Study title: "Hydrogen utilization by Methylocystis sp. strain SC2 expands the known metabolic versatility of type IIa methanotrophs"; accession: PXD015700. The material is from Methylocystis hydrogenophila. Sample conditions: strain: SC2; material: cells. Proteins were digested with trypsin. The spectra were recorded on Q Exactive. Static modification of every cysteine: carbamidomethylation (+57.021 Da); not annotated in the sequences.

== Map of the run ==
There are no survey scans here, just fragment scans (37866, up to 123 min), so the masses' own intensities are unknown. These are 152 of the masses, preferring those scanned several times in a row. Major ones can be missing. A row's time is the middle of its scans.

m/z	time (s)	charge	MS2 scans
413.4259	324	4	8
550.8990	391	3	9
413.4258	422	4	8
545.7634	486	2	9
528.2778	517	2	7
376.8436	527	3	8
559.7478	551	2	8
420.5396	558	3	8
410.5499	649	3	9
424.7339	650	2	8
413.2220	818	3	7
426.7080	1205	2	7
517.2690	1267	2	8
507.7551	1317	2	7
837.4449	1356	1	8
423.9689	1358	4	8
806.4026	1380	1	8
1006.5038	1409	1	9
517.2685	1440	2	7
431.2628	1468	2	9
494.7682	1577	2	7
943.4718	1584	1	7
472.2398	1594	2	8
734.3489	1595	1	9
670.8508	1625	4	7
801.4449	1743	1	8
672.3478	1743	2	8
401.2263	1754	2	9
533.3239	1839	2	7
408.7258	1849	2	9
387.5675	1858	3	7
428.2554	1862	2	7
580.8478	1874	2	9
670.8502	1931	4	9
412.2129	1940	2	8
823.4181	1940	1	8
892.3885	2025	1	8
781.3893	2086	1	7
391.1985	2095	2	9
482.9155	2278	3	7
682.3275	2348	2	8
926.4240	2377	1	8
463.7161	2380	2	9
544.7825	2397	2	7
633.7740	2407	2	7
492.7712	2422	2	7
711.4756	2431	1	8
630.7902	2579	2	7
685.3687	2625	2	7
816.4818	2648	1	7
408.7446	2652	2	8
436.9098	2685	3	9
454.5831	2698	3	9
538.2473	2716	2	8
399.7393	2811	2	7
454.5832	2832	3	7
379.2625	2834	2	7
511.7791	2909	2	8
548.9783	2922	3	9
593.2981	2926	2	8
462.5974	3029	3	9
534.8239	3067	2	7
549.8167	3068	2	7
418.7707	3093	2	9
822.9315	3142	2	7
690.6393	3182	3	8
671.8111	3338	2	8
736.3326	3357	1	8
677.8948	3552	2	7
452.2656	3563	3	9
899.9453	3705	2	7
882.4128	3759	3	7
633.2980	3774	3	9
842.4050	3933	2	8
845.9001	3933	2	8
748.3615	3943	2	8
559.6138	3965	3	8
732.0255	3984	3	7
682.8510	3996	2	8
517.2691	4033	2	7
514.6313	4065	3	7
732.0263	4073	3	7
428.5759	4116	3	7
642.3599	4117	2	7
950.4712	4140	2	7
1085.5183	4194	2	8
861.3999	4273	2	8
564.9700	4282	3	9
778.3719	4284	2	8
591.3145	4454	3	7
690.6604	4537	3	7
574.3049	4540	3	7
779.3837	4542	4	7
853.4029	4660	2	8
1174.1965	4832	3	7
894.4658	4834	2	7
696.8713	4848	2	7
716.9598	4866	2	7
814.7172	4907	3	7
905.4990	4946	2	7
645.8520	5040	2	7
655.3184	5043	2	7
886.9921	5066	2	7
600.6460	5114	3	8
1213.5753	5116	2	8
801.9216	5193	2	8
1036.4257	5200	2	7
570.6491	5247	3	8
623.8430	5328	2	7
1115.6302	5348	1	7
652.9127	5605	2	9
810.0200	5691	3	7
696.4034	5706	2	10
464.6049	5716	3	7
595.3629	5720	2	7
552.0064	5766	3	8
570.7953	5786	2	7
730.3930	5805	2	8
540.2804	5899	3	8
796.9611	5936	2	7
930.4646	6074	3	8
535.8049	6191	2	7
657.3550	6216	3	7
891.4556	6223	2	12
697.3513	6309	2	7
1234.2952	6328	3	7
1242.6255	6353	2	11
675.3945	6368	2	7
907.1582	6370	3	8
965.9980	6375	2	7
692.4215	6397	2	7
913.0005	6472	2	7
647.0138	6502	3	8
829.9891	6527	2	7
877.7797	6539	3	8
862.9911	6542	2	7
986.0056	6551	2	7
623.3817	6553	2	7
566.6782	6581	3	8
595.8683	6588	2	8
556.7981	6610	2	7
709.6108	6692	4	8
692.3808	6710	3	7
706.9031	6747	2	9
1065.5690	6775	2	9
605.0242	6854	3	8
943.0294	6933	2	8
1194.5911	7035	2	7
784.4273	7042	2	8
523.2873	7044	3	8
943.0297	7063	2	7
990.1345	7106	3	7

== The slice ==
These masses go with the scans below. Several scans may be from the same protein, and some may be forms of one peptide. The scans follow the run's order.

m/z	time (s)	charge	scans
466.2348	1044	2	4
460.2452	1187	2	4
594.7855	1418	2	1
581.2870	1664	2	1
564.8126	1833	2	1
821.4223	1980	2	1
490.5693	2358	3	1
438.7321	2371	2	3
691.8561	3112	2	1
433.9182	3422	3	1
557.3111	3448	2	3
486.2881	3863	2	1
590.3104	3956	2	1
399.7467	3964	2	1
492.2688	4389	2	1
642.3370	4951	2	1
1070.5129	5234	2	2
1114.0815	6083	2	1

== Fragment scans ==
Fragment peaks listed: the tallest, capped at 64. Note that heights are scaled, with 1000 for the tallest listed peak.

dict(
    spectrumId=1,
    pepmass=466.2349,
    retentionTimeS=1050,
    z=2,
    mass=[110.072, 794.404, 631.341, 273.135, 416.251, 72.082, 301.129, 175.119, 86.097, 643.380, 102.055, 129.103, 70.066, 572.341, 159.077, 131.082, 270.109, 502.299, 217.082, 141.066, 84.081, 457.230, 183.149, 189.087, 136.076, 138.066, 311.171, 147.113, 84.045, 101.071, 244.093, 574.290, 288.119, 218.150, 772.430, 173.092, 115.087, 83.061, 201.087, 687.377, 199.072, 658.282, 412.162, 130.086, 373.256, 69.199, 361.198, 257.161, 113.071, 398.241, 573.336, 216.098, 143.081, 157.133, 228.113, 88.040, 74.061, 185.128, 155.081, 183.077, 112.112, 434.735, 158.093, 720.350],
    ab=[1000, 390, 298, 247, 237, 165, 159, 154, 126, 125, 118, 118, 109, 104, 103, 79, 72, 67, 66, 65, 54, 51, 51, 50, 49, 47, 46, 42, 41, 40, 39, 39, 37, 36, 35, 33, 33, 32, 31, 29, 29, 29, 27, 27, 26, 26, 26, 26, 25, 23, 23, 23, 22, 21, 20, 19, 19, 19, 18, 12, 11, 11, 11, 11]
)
Peak assignments: y1 175.119, y3 373.256, y4 502.299, y5 631.341, y6 794.404, b2 301.129, b5 658.282, y1-17 158.093, y2-17 257.161, b3-18 412.162, a2 273.135, prec-18^2+ 457.230, imm. V 72.082, imm. E-18 84.045, imm. E 102.055, imm. H 110.072, imm. Y 136.076
Call: HYEEVVR
Assignment confidence: 99%
Protein: Large ribosomal subunit protein uL5 (rplE, A0ABX6EKJ4, Methylocystis rosea)

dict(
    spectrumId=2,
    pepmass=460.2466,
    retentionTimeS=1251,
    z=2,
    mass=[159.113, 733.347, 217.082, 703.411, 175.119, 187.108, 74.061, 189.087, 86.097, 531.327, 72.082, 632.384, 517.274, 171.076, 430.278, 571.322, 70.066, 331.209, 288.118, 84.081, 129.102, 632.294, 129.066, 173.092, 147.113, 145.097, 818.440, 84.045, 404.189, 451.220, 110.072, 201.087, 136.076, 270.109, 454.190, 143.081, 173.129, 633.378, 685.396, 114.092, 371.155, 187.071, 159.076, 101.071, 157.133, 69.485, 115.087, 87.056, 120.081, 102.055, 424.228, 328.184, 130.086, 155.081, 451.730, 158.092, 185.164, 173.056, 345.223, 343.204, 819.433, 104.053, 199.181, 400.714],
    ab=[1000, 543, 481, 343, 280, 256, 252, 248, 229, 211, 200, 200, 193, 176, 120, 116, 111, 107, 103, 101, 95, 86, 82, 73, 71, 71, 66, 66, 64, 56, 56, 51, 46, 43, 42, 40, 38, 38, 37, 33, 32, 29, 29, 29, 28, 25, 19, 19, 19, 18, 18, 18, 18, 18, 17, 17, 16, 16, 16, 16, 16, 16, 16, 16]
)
Peak assignments: y1 175.119, y3 331.209, y4 430.278, y5 531.327, y7 703.411, y8 818.440, b2 217.082, b3 288.118, y1-17 158.092, y7-18 685.396, y7-18^2+ 343.204, y8-18^2+ 400.714, b3-18 270.109, b4-18 371.155, a1 74.061, a2 189.087, prec-17^2+ 451.730, internal AT-28 145.097, internal AT-18 155.081, internal DA-28 159.076, internal AT 173.092, internal DA 187.071, imm. V 72.082
Call: TDATTVGVR
Assignment confidence: 99%
Protein: a variant or close relative of TolC family protein (EHO51_19025, A0A3G8MAL5, Methylocystis rosea)

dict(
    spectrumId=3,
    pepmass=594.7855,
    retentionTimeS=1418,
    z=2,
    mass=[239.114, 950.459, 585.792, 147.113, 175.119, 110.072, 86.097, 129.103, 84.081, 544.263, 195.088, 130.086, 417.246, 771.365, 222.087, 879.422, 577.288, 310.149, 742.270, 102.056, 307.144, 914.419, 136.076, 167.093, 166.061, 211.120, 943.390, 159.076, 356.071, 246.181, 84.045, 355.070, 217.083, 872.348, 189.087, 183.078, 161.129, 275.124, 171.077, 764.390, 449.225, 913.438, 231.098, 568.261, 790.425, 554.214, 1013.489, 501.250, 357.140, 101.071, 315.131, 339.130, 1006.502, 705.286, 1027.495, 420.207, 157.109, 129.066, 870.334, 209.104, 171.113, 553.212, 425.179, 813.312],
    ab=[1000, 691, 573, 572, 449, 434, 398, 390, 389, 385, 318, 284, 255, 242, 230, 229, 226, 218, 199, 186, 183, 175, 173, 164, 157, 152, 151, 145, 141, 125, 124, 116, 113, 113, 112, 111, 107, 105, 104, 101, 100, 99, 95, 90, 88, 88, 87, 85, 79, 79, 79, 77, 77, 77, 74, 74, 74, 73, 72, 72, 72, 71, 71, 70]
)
Peak assignments: y1 147.113, y2 246.181, y7 764.390, y8 879.422, y9 950.459, y10^2+ 544.263, b2 239.114, b3 310.149, b4 425.179, b5 554.214, b8 872.348, b9 943.390, y1-18 129.103, y1-17 130.086, a2 211.120, internal AV 171.113, internal HA 209.104, imm. E-18 84.045, imm. K-17 84.081, imm. E 102.056, imm. H 110.072
Call: THADEFGNAVK
Assignment confidence: 99%
Protein: a variant or close relative of Alpha/beta hydrolase (EHO51_10990, A0A3G8M7Y7, Methylocystis rosea)

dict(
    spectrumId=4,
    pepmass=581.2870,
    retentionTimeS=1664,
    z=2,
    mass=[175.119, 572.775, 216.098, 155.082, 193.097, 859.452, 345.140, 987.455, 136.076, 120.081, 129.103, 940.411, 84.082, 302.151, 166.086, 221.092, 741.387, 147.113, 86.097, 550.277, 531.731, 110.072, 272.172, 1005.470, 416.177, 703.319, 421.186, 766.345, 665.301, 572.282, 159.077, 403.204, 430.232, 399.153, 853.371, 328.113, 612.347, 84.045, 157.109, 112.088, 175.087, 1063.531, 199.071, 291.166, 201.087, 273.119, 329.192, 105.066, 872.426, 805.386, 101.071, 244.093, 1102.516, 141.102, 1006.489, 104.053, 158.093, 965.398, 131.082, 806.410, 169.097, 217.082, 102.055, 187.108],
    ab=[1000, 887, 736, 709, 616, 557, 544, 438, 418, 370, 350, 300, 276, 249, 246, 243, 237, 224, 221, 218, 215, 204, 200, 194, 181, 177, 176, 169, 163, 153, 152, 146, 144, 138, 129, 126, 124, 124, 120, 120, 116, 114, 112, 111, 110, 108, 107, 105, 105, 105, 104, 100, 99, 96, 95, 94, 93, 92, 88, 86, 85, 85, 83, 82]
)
Peak assignments: y1 175.119, y3 421.186, y7 805.386, y9 1005.470, b6 612.347, b7 741.387, b8 872.426, b9 987.455, y1-18 157.109, y1-17 158.093, y2-17 273.119, a3 329.192, prec-18^2+ 572.282, prec-17^2+ 572.775, imm. E-18 84.045, imm. L/I 86.097, imm. E 102.055, imm. M 104.053, imm. R-17 112.088
Call: RAEALAEMDR
Assignment confidence: 99%
Protein: TolC family protein (EHO51_19025, A0A3G8MAL5, Methylocystis rosea)

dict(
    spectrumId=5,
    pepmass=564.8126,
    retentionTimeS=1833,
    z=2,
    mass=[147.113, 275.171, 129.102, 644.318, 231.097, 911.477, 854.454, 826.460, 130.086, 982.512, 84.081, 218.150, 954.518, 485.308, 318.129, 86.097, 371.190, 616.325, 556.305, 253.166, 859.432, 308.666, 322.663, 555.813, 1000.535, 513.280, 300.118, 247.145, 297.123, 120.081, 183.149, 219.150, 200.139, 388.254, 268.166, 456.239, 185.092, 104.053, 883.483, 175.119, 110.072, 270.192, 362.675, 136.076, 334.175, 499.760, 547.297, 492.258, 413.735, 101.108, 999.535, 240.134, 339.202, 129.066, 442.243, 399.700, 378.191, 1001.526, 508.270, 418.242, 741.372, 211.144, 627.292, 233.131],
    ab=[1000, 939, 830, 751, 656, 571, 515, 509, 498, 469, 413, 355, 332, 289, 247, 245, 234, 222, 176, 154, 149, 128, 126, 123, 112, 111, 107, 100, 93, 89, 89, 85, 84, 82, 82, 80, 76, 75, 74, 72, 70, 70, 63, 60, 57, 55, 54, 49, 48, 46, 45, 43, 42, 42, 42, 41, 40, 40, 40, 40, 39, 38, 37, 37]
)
Peak assignments: y1 147.113, y2 218.150, y3 275.171, y4 388.254, y5 485.308, y8 859.432, y9^2+ 508.270, b2 270.192, b4 513.280, b5 644.318, b5^2+ 322.663, b6 741.372, b6^2+ 371.190, b7 854.454, b8 911.477, b8^2+ 456.239, b9 982.512, y1-18 129.102, y1-17 130.086, y2-18 200.139, y9-17^2+ 499.760, b2-17 253.166, b5-17 627.292, b6-17^2+ 362.675, a5 616.325, a7 826.460, a8 883.483, a9 954.518, prec-18^2+ 555.813, prec-17^2+ 556.305, internal GA 129.066, internal PI-28 183.149, internal PI 211.144, internal PIG 268.166, internal PIGA 339.202, imm. K-17 84.081, imm. L/I 86.097, imm. K 101.108, imm. M 104.053
Call: LRENMPIGAK
Assignment confidence: 99%
Protein: Large ribosomal subunit protein uL5 (rplE, A0ABX6EKJ4, Methylocystis rosea)

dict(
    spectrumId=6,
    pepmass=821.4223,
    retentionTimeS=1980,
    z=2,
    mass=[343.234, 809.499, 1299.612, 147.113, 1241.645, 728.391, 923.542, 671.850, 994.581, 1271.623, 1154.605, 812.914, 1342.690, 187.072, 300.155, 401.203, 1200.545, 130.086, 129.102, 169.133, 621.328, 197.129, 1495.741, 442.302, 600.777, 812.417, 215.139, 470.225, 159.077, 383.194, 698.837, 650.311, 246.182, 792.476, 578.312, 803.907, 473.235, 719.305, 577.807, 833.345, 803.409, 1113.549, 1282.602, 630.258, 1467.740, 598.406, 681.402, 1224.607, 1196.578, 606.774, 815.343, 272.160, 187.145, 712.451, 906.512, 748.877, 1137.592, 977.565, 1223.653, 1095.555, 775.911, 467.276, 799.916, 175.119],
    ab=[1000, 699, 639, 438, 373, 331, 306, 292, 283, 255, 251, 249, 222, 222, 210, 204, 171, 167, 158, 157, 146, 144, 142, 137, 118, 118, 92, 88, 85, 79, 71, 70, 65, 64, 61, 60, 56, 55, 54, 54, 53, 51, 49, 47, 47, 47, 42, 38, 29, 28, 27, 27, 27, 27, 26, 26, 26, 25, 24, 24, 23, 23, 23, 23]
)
Peak assignments: y1 147.113, y2 246.182, y3 343.234, y4 442.302, y5 598.406, y6 712.451, y7 809.499, y8 923.542, y9 994.581, y10 1154.605, y10^2+ 577.807, y11 1241.645, y11^2+ 621.328, y12 1342.690, y12^2+ 671.850, y13^2+ 728.391, b2 187.072, b3 300.155, b4 401.203, b7 719.305, b8 833.345, b11 1200.545, b11^2+ 600.777, b12 1299.612, b12^2+ 650.311, b13^2+ 698.837, b14 1495.741, y1-18 129.102, y1-17 130.086, y7-17 792.476, y8-17 906.512, y10-17 1137.592, y11-17 1224.607, b4-18 383.194, b5-18 470.225, b6-18 630.258, b8-18 815.343, a2 159.077, a3 272.160, a12 1271.623, a14 1467.740, prec-18^2+ 812.417, prec-17^2+ 812.914, internal VP-28 169.133, internal IT-28 187.145, internal VP 197.129, internal IT 215.139, internal PNRV 467.276, y10^2+ 13C 578.312
Call: GEITSCANPNRVPVK
Assignment confidence: 99%
Protein: Metallo-mystery pair system four-Cys motif protein (F7D13_10780, A0ABX6EIG4, Methylocystis rosea)

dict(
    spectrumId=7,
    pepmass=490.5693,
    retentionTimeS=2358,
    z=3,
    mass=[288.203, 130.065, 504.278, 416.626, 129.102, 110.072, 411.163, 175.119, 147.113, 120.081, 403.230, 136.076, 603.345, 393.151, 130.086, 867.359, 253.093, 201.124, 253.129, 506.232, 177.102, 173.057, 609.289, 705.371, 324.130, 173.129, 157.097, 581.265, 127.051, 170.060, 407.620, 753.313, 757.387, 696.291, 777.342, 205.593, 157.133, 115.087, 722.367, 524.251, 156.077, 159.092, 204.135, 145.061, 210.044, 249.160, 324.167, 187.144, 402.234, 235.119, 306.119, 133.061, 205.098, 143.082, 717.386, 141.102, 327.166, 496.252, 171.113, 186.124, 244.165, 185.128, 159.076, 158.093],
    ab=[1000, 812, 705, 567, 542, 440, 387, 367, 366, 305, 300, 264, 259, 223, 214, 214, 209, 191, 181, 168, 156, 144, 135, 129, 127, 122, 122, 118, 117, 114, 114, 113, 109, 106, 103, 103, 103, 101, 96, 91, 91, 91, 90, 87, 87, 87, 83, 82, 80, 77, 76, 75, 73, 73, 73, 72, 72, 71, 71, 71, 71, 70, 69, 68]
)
Peak assignments: y1 175.119, y2 288.203, y3 403.230, y4 504.278, y5 603.345, y6 717.386, b2 253.093, b2^2+ 127.051, b3 324.130, b4 411.163, b5 524.251, b6 581.265, b7 696.291, b8 753.313, b9 867.359, y1-17 158.093, y7-17 757.387, b3-18 306.119, b4-18 393.151, b5-18 506.232, a5 496.252, internal GD-28 145.061, internal AS 159.076, internal IG 171.113, internal GD 173.057, internal SI-28 173.129, internal SI 201.124, imm. H 110.072
Call: HDASIGDGNVTDLR
Assignment confidence: 99%
Protein: Alpha/beta hydrolase (EHO51_10990, A0A3G8M7Y7, Methylocystis rosea)

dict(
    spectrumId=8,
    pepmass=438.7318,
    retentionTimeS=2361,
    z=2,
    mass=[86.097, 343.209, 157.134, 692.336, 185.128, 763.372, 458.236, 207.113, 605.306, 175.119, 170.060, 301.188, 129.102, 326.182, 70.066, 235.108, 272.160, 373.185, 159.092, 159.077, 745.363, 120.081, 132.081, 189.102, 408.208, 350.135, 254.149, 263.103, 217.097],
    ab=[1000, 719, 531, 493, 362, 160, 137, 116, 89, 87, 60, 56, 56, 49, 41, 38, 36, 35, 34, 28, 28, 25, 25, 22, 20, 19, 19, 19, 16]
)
Peak assignments: y1 175.119, y3 343.209, y4 458.236, y5 605.306, y6 692.336, y7 763.372, b2 185.128, b3 272.160, y3-17 326.182, y7-18 745.363, y7-18^2+ 373.185, b3-18 254.149, a2 157.134, internal AS 159.077, internal SF-28 207.113, internal SF-18 217.097, internal SF 235.108, internal FD 263.103, internal SFD 350.135, imm. P 70.066, imm. L/I 86.097, imm. F 120.081
Call: LASFDPAR
Assignment confidence: 99%
Protein: Metallo-mystery pair system four-Cys motif protein (F7D13_10780, A0ABX6EIG4, Methylocystis rosea)

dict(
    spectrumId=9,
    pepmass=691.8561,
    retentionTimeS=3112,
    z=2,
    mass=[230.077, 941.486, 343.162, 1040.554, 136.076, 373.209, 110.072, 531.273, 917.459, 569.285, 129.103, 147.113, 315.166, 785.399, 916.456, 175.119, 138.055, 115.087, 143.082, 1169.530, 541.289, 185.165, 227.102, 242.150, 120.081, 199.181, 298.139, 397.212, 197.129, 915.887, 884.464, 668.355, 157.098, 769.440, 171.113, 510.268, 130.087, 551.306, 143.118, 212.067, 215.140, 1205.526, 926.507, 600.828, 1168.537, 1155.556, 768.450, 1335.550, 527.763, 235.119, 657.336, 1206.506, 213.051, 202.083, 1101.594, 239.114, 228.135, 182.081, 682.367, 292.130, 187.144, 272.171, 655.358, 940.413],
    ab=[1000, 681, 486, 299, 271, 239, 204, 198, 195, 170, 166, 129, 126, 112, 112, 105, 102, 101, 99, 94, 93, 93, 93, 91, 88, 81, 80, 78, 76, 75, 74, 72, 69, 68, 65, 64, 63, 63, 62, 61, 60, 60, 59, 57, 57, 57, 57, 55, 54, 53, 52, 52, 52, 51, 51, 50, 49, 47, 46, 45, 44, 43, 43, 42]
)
Peak assignments: y1 147.113, y3 373.209, y4 510.268, y5 657.336, y6 785.399, y7 884.464, y8 941.486, y9 1040.554, b2 230.077, b3 343.162, y1-18 129.103, y1-17 130.087, b2-18 212.067, b2-17 213.051, a2 202.083, a3 315.166, internal VG 157.098, internal PE 227.102, internal NL 228.135, internal HP 235.119, imm. H 110.072, imm. F 120.081
Call: DNLVGVQFHPEK
Assignment confidence: 99%
Protein: Imidazole glycerol phosphate synthase subunit HisH (hisH, A0ABX6EKJ1, Methylocystis rosea)

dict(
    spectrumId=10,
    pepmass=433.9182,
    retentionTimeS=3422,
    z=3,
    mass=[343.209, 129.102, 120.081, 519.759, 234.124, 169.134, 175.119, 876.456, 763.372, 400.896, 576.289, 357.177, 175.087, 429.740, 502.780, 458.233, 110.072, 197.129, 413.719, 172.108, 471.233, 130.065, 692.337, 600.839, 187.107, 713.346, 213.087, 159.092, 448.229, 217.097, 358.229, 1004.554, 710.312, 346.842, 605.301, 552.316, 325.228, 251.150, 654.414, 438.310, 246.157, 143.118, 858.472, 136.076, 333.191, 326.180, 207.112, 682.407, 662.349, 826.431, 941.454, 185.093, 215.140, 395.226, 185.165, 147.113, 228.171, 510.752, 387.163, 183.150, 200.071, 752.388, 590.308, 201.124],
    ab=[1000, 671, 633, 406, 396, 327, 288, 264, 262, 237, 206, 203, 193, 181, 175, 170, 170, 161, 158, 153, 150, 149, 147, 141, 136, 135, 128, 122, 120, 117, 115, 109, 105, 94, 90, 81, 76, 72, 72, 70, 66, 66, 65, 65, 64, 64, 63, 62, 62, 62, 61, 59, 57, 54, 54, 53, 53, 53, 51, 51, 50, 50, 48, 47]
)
Relative to scan 8, this peptide measures about 423.28 Da heavier. Shared peaks include that scan's y1, y3, y4, y5, y6 and y7.
Peak assignments: y1 175.119, y2 246.157, y3 343.209, y3^2+ 172.108, y4 458.233, y5 605.301, y6 692.337, y7 763.372, y8 876.456, y9 1004.554, y9^2+ 502.780, y10^2+ 552.316, y11^2+ 600.839, y11^3+ 400.896, b2 197.129, y3-17 326.180, a2 169.134, internal DP-28 185.093, internal DP 213.087, internal VK 228.171, internal PVKL 438.310, imm. F 120.081
Call: VPVKLASFDPAR
Assignment confidence: 99%
Protein: Metallo-mystery pair system four-Cys motif protein (F7D13_10780, A0ABX6EIG4, Methylocystis rosea)

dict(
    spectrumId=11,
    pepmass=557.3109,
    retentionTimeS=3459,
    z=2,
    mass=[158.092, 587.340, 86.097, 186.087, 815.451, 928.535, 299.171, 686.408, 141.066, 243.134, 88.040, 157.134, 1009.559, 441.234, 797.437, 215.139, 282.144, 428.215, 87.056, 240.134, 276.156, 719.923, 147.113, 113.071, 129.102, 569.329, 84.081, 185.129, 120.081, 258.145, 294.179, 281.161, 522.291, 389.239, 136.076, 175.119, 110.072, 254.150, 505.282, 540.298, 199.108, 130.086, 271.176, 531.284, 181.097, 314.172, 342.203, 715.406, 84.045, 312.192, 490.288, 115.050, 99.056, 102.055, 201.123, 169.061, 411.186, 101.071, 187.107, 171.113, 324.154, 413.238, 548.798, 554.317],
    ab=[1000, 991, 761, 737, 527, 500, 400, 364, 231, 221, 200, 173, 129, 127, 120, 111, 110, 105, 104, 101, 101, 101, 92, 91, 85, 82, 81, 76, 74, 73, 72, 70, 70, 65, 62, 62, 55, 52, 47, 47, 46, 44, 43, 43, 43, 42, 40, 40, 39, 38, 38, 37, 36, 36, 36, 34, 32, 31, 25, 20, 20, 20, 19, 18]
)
Peak assignments: y1 147.113, y2 276.156, y3 389.239, y4 490.288, y5 587.340, y6 686.408, y7 815.451, y8 928.535, b2 186.087, b3 299.171, b4 428.215, y1-18 129.102, y1-17 130.086, y2-18 258.145, y5-18 569.329, y7-18 797.437, b2-17 169.061, b3-18 281.161, b3-17 282.144, b4-17 411.186, a1 87.056, a2 158.092, a3 271.176, prec-17^2+ 548.798, internal AL-28 157.134, internal PT-28 171.113, internal PT-18 181.097, internal AL 185.129, internal PT 199.108, internal TI 215.139, internal LE 243.134, internal PTI-18 294.179, internal PTI 312.192, internal ALE 314.172, internal LEV 342.203, internal ALEV 413.238, internal PTIE 441.234, imm. E-18 84.045, imm. K-17 84.081, imm. L/I 86.097, imm. E 102.055
Call: NALEVPTIEK
Assignment confidence: 99%
Protein: Large ribosomal subunit protein uL5 (rplE, A0ABX6EKJ4, Methylocystis rosea)

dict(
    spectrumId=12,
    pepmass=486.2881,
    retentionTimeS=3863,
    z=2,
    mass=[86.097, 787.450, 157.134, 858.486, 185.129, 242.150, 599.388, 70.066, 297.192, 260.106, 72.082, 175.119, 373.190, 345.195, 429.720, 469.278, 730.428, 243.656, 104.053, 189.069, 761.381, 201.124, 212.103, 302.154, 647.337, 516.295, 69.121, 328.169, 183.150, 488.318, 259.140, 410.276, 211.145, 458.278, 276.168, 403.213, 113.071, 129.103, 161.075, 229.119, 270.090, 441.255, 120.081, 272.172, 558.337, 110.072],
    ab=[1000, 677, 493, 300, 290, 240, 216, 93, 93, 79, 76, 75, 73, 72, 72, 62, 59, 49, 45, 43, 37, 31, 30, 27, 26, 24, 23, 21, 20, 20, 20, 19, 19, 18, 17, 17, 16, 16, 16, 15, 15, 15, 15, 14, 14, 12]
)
Peak assignments: y1 175.119, y2 276.168, y4^2+ 243.656, y5 599.388, y6 730.428, y7 787.450, y8 858.486, b2 185.129, b3 242.150, b4 373.190, y2-17 259.140, y4-17 469.278, a2 157.134, a4 345.195, internal GM-28 161.075, internal LP-28 183.150, internal GM 189.069, internal LP 211.145, internal AGM 260.106, internal GML 302.154, imm. P 70.066, imm. L/I 86.097, imm. M 104.053
Call: LAGMLPITR
Assignment confidence: 99%
Protein: a variant or close relative of Alpha/beta hydrolase (EHO51_10990, A0A3G8M7Y7, Methylocystis rosea)

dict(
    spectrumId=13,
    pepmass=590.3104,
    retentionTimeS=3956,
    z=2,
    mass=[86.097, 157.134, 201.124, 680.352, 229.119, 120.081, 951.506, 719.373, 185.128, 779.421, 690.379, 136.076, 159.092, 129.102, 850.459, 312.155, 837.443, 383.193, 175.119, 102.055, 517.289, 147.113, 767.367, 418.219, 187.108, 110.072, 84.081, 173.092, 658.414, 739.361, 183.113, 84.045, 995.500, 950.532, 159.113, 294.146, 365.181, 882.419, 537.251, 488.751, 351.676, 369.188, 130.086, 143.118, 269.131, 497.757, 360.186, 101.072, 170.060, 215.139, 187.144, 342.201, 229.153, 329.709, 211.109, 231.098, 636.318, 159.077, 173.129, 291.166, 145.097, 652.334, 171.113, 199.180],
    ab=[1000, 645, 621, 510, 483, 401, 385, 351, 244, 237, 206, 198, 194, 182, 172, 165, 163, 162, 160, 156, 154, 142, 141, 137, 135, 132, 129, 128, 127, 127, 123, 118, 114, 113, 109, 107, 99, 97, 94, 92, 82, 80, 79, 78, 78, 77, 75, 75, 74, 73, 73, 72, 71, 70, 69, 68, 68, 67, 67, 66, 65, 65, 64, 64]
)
Peak assignments: y1 175.119, y3 418.219, y4 517.289, y5 680.352, y6 779.421, y7 850.459, y8 951.506, b2 229.119, b2-18 211.109, b3-18 312.155, b4-18 383.193, a1 102.055, a2 201.124, imm. E-18 84.045, imm. Y 136.076, imm. W 159.092
Call: EVTAVYVGWR
Assignment confidence: 99%
Protein: Alpha/beta hydrolase (EHO51_10990, A0A3G8M7Y7, Methylocystis rosea)

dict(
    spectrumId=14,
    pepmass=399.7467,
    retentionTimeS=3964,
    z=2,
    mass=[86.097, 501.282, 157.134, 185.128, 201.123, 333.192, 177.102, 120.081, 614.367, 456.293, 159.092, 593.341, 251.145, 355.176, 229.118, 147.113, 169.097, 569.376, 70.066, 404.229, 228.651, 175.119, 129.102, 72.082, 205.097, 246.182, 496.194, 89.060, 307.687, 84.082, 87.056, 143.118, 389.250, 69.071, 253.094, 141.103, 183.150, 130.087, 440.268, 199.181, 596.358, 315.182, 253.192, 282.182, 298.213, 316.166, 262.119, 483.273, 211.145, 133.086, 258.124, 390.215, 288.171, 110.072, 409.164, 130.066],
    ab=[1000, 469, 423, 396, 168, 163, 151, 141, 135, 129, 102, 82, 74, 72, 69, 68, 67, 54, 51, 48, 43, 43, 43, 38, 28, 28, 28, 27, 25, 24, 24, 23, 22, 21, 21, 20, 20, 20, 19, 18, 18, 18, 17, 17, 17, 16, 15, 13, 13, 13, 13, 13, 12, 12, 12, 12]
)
Peak assignments: nothing assigned
Call: no confident match

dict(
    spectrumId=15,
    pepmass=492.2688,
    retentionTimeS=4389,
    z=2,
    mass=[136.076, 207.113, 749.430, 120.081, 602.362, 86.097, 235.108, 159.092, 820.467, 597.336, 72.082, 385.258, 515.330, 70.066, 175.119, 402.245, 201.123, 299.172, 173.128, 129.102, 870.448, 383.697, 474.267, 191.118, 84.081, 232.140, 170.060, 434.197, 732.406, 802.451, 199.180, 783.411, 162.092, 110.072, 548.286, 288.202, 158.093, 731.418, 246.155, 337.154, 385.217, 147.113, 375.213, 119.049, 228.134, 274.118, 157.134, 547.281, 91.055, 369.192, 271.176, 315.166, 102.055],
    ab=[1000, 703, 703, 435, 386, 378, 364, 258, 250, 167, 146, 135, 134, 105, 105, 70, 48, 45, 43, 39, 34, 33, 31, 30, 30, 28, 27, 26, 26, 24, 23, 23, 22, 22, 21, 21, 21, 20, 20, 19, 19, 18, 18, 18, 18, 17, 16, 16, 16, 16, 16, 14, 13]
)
Peak assignments: y1 175.119, y2 288.202, y3 385.258, y5 597.336, y5^2+ 299.172, y6 783.411, y7 870.448, b2 201.123, y1-17 158.093, y2-17 271.176, y6-17^2+ 383.697, b3-18 369.192, a2 173.128, imm. P 70.066, imm. L/I 86.097, imm. W 159.092
Call: ISWPDPIR
Assignment confidence: 90%
Protein: Sigma-54-dependent Fis family transcriptional regulator (EHO51_17455, A0A3G8M8X1, Methylocystis rosea)

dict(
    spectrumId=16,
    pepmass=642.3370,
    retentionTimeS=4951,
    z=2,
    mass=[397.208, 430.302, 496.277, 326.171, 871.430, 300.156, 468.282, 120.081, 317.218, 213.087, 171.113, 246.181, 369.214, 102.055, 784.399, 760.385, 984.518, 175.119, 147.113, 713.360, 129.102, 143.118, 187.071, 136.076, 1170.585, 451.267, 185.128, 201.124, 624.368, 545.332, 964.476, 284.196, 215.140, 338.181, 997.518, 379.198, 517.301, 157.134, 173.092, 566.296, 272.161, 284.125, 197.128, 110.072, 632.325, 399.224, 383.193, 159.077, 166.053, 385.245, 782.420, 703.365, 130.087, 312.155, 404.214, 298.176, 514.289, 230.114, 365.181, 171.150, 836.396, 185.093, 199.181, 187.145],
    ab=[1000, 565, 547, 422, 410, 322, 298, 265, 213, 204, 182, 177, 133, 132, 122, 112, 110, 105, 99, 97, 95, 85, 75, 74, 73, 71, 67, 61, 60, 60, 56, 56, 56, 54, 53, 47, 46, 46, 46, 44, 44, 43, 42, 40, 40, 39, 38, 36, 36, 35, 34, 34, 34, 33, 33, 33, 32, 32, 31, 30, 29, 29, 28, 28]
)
Peak assignments: y1 175.119, y2 338.181, y3 451.267, y4 566.296, y5 713.360, y6 784.399, y7 871.430, y8 984.518, y10 1170.585, b2 171.113, b3 300.156, a2 143.118, a3 272.161, imm. E 102.055, imm. F 120.081, imm. Y 136.076
Call: LGEISAFDLYR
Assignment confidence: 65%
Runners-up: LGELSAFDLYR (confidence 35%)
Protein: TolC family protein (EHO51_19025, A0A3G8MAL5, Methylocystis rosea)

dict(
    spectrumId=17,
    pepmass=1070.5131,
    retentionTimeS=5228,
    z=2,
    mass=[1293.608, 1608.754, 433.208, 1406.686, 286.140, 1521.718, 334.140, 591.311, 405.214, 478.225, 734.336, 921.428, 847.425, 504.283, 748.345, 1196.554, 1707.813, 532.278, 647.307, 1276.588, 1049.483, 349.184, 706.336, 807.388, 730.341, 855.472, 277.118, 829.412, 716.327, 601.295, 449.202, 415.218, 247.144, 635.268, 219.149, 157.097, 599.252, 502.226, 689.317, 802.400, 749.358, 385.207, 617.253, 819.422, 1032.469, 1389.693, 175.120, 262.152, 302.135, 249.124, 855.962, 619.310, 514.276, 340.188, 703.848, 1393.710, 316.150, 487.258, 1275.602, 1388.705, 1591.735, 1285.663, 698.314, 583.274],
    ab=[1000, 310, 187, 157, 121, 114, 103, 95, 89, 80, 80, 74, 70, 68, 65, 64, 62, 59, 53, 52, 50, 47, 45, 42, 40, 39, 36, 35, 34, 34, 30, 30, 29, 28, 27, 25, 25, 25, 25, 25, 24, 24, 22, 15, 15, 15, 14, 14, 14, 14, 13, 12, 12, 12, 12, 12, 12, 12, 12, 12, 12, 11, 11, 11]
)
Peak assignments: y1 175.120, y2 262.152, y3 349.184, y4 478.225, y5 591.311, y6 706.336, y7 807.388, y8 921.428, y9 1049.483, y10 1196.554, y11 1293.608, y11^2+ 647.307, y12 1406.686, y12^2+ 703.848, y13 1521.718, y14 1608.754, y15 1707.813, b2 157.097, b3 286.140, b4 433.208, b5 532.278, b6 619.310, b7 734.336, b8 847.425, y6-17 689.317, y9-17 1032.469, y11-18 1275.602, y11-17 1276.588, y14-17 1591.735, b6-18 601.295, b7-18 716.327, b8-18 829.412, a4 405.214, a5 504.283, a8 819.422, internal FV-28 219.149, internal FV 247.144, internal EF-28 249.124, internal EF 277.118, internal VSD 302.135, internal SDL 316.150, internal GEF 334.140, internal VSDL 415.218, internal FVSD 449.202
Call: VGEFVSDLPFQNTDIESSR
Assignment confidence: 99%
Protein: Alpha/beta hydrolase (EHO51_10990, A0A3G8M7Y7, Methylocystis rosea)

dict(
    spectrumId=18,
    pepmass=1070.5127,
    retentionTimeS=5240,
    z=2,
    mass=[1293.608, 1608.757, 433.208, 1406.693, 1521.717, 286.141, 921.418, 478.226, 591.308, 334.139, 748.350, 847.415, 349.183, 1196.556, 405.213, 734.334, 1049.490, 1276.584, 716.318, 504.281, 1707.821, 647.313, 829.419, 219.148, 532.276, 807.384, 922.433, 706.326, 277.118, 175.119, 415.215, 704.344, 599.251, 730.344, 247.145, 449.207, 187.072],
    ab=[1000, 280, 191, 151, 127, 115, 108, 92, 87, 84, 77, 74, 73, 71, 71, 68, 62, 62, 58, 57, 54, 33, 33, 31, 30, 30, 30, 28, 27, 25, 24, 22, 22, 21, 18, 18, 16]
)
Same precursor as scan 17 and at about the same time. Recurring here: scan 17's y9, y10, y11, y11^2+, y12, y13, y14 and y15.
Peak assignments: y1 175.119, y3 349.183, y4 478.226, y5 591.308, y7 807.384, y8 921.418, y9 1049.490, y10 1196.556, y11 1293.608, y11^2+ 647.313, y12 1406.693, y13 1521.717, y14 1608.757, y15 1707.821, b3 286.141, b4 433.208, b5 532.276, b7 734.334, b8 847.415, y11-17 1276.584, b7-18 716.318, b8-18 829.419, a4 405.213, a5 504.281, internal GE 187.072, internal FV-28 219.148, internal FV 247.145, internal EF 277.118, internal GEF 334.139, internal FVSD 449.207
Call: VGEFVSDLPFQNTDIESSR
Assignment confidence: 99%
Protein: Alpha/beta hydrolase (EHO51_10990, A0A3G8M7Y7, Methylocystis rosea)

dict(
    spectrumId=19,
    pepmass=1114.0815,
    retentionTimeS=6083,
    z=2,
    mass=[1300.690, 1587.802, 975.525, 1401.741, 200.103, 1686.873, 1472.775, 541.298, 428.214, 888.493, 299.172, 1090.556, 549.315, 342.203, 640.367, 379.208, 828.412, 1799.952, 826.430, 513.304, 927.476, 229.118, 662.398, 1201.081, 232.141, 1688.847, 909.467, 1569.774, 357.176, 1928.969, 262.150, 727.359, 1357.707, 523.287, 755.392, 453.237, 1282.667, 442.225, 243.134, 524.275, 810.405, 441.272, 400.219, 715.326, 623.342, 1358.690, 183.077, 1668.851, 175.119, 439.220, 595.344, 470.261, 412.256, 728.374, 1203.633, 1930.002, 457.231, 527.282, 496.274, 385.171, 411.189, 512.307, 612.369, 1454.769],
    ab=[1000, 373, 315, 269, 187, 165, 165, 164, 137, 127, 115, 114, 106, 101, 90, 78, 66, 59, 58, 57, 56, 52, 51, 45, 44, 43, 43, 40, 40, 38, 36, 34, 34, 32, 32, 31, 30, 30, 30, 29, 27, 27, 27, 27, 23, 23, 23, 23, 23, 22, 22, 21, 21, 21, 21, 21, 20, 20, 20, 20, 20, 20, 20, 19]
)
Peak assignments: y1 175.119, y8 888.493, y9 975.525, y10 1090.556, y11 1203.633, y12 1300.690, y13 1401.741, y14 1472.775, y15 1587.802, y16 1686.873, y17 1799.952, b2 200.103, b3 299.172, b4 428.214, b5 541.298, b6 640.367, b7 755.392, b8 826.430, b9 927.476, y14-18 1454.769, y14-17^2+ 728.374, y16-18 1668.851, b2-17 183.077, b4-17 411.189, b5-18 523.287, b5-17 524.275, b6-17 623.342, b9-18 909.467, a4 400.219, a5 513.304, a6 612.369, internal VE 229.118, internal EL 243.134, internal VEL 342.203, internal QVE 357.176, internal DATP 385.171, internal VELV 441.272, internal ELVD 457.231, internal QVEL 470.261, internal PDIGI 496.274
Call: AQVELVDATPIDSPDIGIFAR
Assignment confidence: 99%
Protein: TolC family protein (EHO51_19025, A0A3G8MAL5, Methylocystis rosea)

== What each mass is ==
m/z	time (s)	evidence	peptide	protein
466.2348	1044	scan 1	HYEEVVR	rplE
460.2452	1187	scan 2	TDATTVGVR	a variant or close relative of TolC family protein (A0A3G8MAL5)
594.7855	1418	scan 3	THADEFGNAVK	a variant or close relative of Alpha/beta hydrolase (A0A3G8M7Y7)
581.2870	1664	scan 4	RAEALAEMDR	TolC family protein (A0A3G8MAL5)
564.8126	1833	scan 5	LRENMPIGAK	rplE
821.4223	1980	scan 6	GEITSCANPNRVPVK	Metallo-mystery pair system four-Cys motif protein (A0ABX6EIG4)
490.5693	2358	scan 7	HDASIGDGNVTDLR	Alpha/beta hydrolase (A0A3G8M7Y7)
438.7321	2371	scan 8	LASFDPAR	Metallo-mystery pair system four-Cys motif protein (A0ABX6EIG4)
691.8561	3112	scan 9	DNLVGVQFHPEK	hisH
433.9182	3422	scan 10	VPVKLASFDPAR	Metallo-mystery pair system four-Cys motif protein (A0ABX6EIG4)
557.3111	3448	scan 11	NALEVPTIEK	rplE
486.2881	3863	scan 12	LAGMLPITR	a variant or close relative of Alpha/beta hydrolase (A0A3G8M7Y7)
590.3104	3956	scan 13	EVTAVYVGWR	Alpha/beta hydrolase (A0A3G8M7Y7)
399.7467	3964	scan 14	unassigned	-
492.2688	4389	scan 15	ISWPDPIR	Sigma-54-dependent Fis family transcriptional regulator (A0A3G8M8X1)
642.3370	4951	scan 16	LGEISAFDLYR (I or L uncertain)	TolC family protein (A0A3G8MAL5)
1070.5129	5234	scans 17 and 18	VGEFVSDLPFQNTDIESSR	Alpha/beta hydrolase (A0A3G8M7Y7)
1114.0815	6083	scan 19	AQVELVDATPIDSPDIGIFAR	TolC family protein (A0A3G8MAL5)

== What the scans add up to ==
- Scans 1, 5 and 11: 3 peptides of Large ribosomal subunit protein uL5 (rplE, A0ABX6EKJ4, Methylocystis rosea). These scans cover residues 68-74, 85-94 and 140-149 of its 240 residues.
- Scans 2, 4, 16 and 19: 4 peptides of TolC family protein (EHO51_19025, A0A3G8MAL5, Methylocystis rosea) or of its close relatives.
- Scans 3, 7, 12, 13, 17 and 18: 5 peptides of Alpha/beta hydrolase (EHO51_10990, A0A3G8M7Y7, Methylocystis rosea) or of its close relatives.
- Scans 6, 8 and 10: 3 peptides of Metallo-mystery pair system four-Cys motif protein (F7D13_10780, A0ABX6EIG4, Methylocystis rosea). These scans cover residues 256-278 of its 351 residues.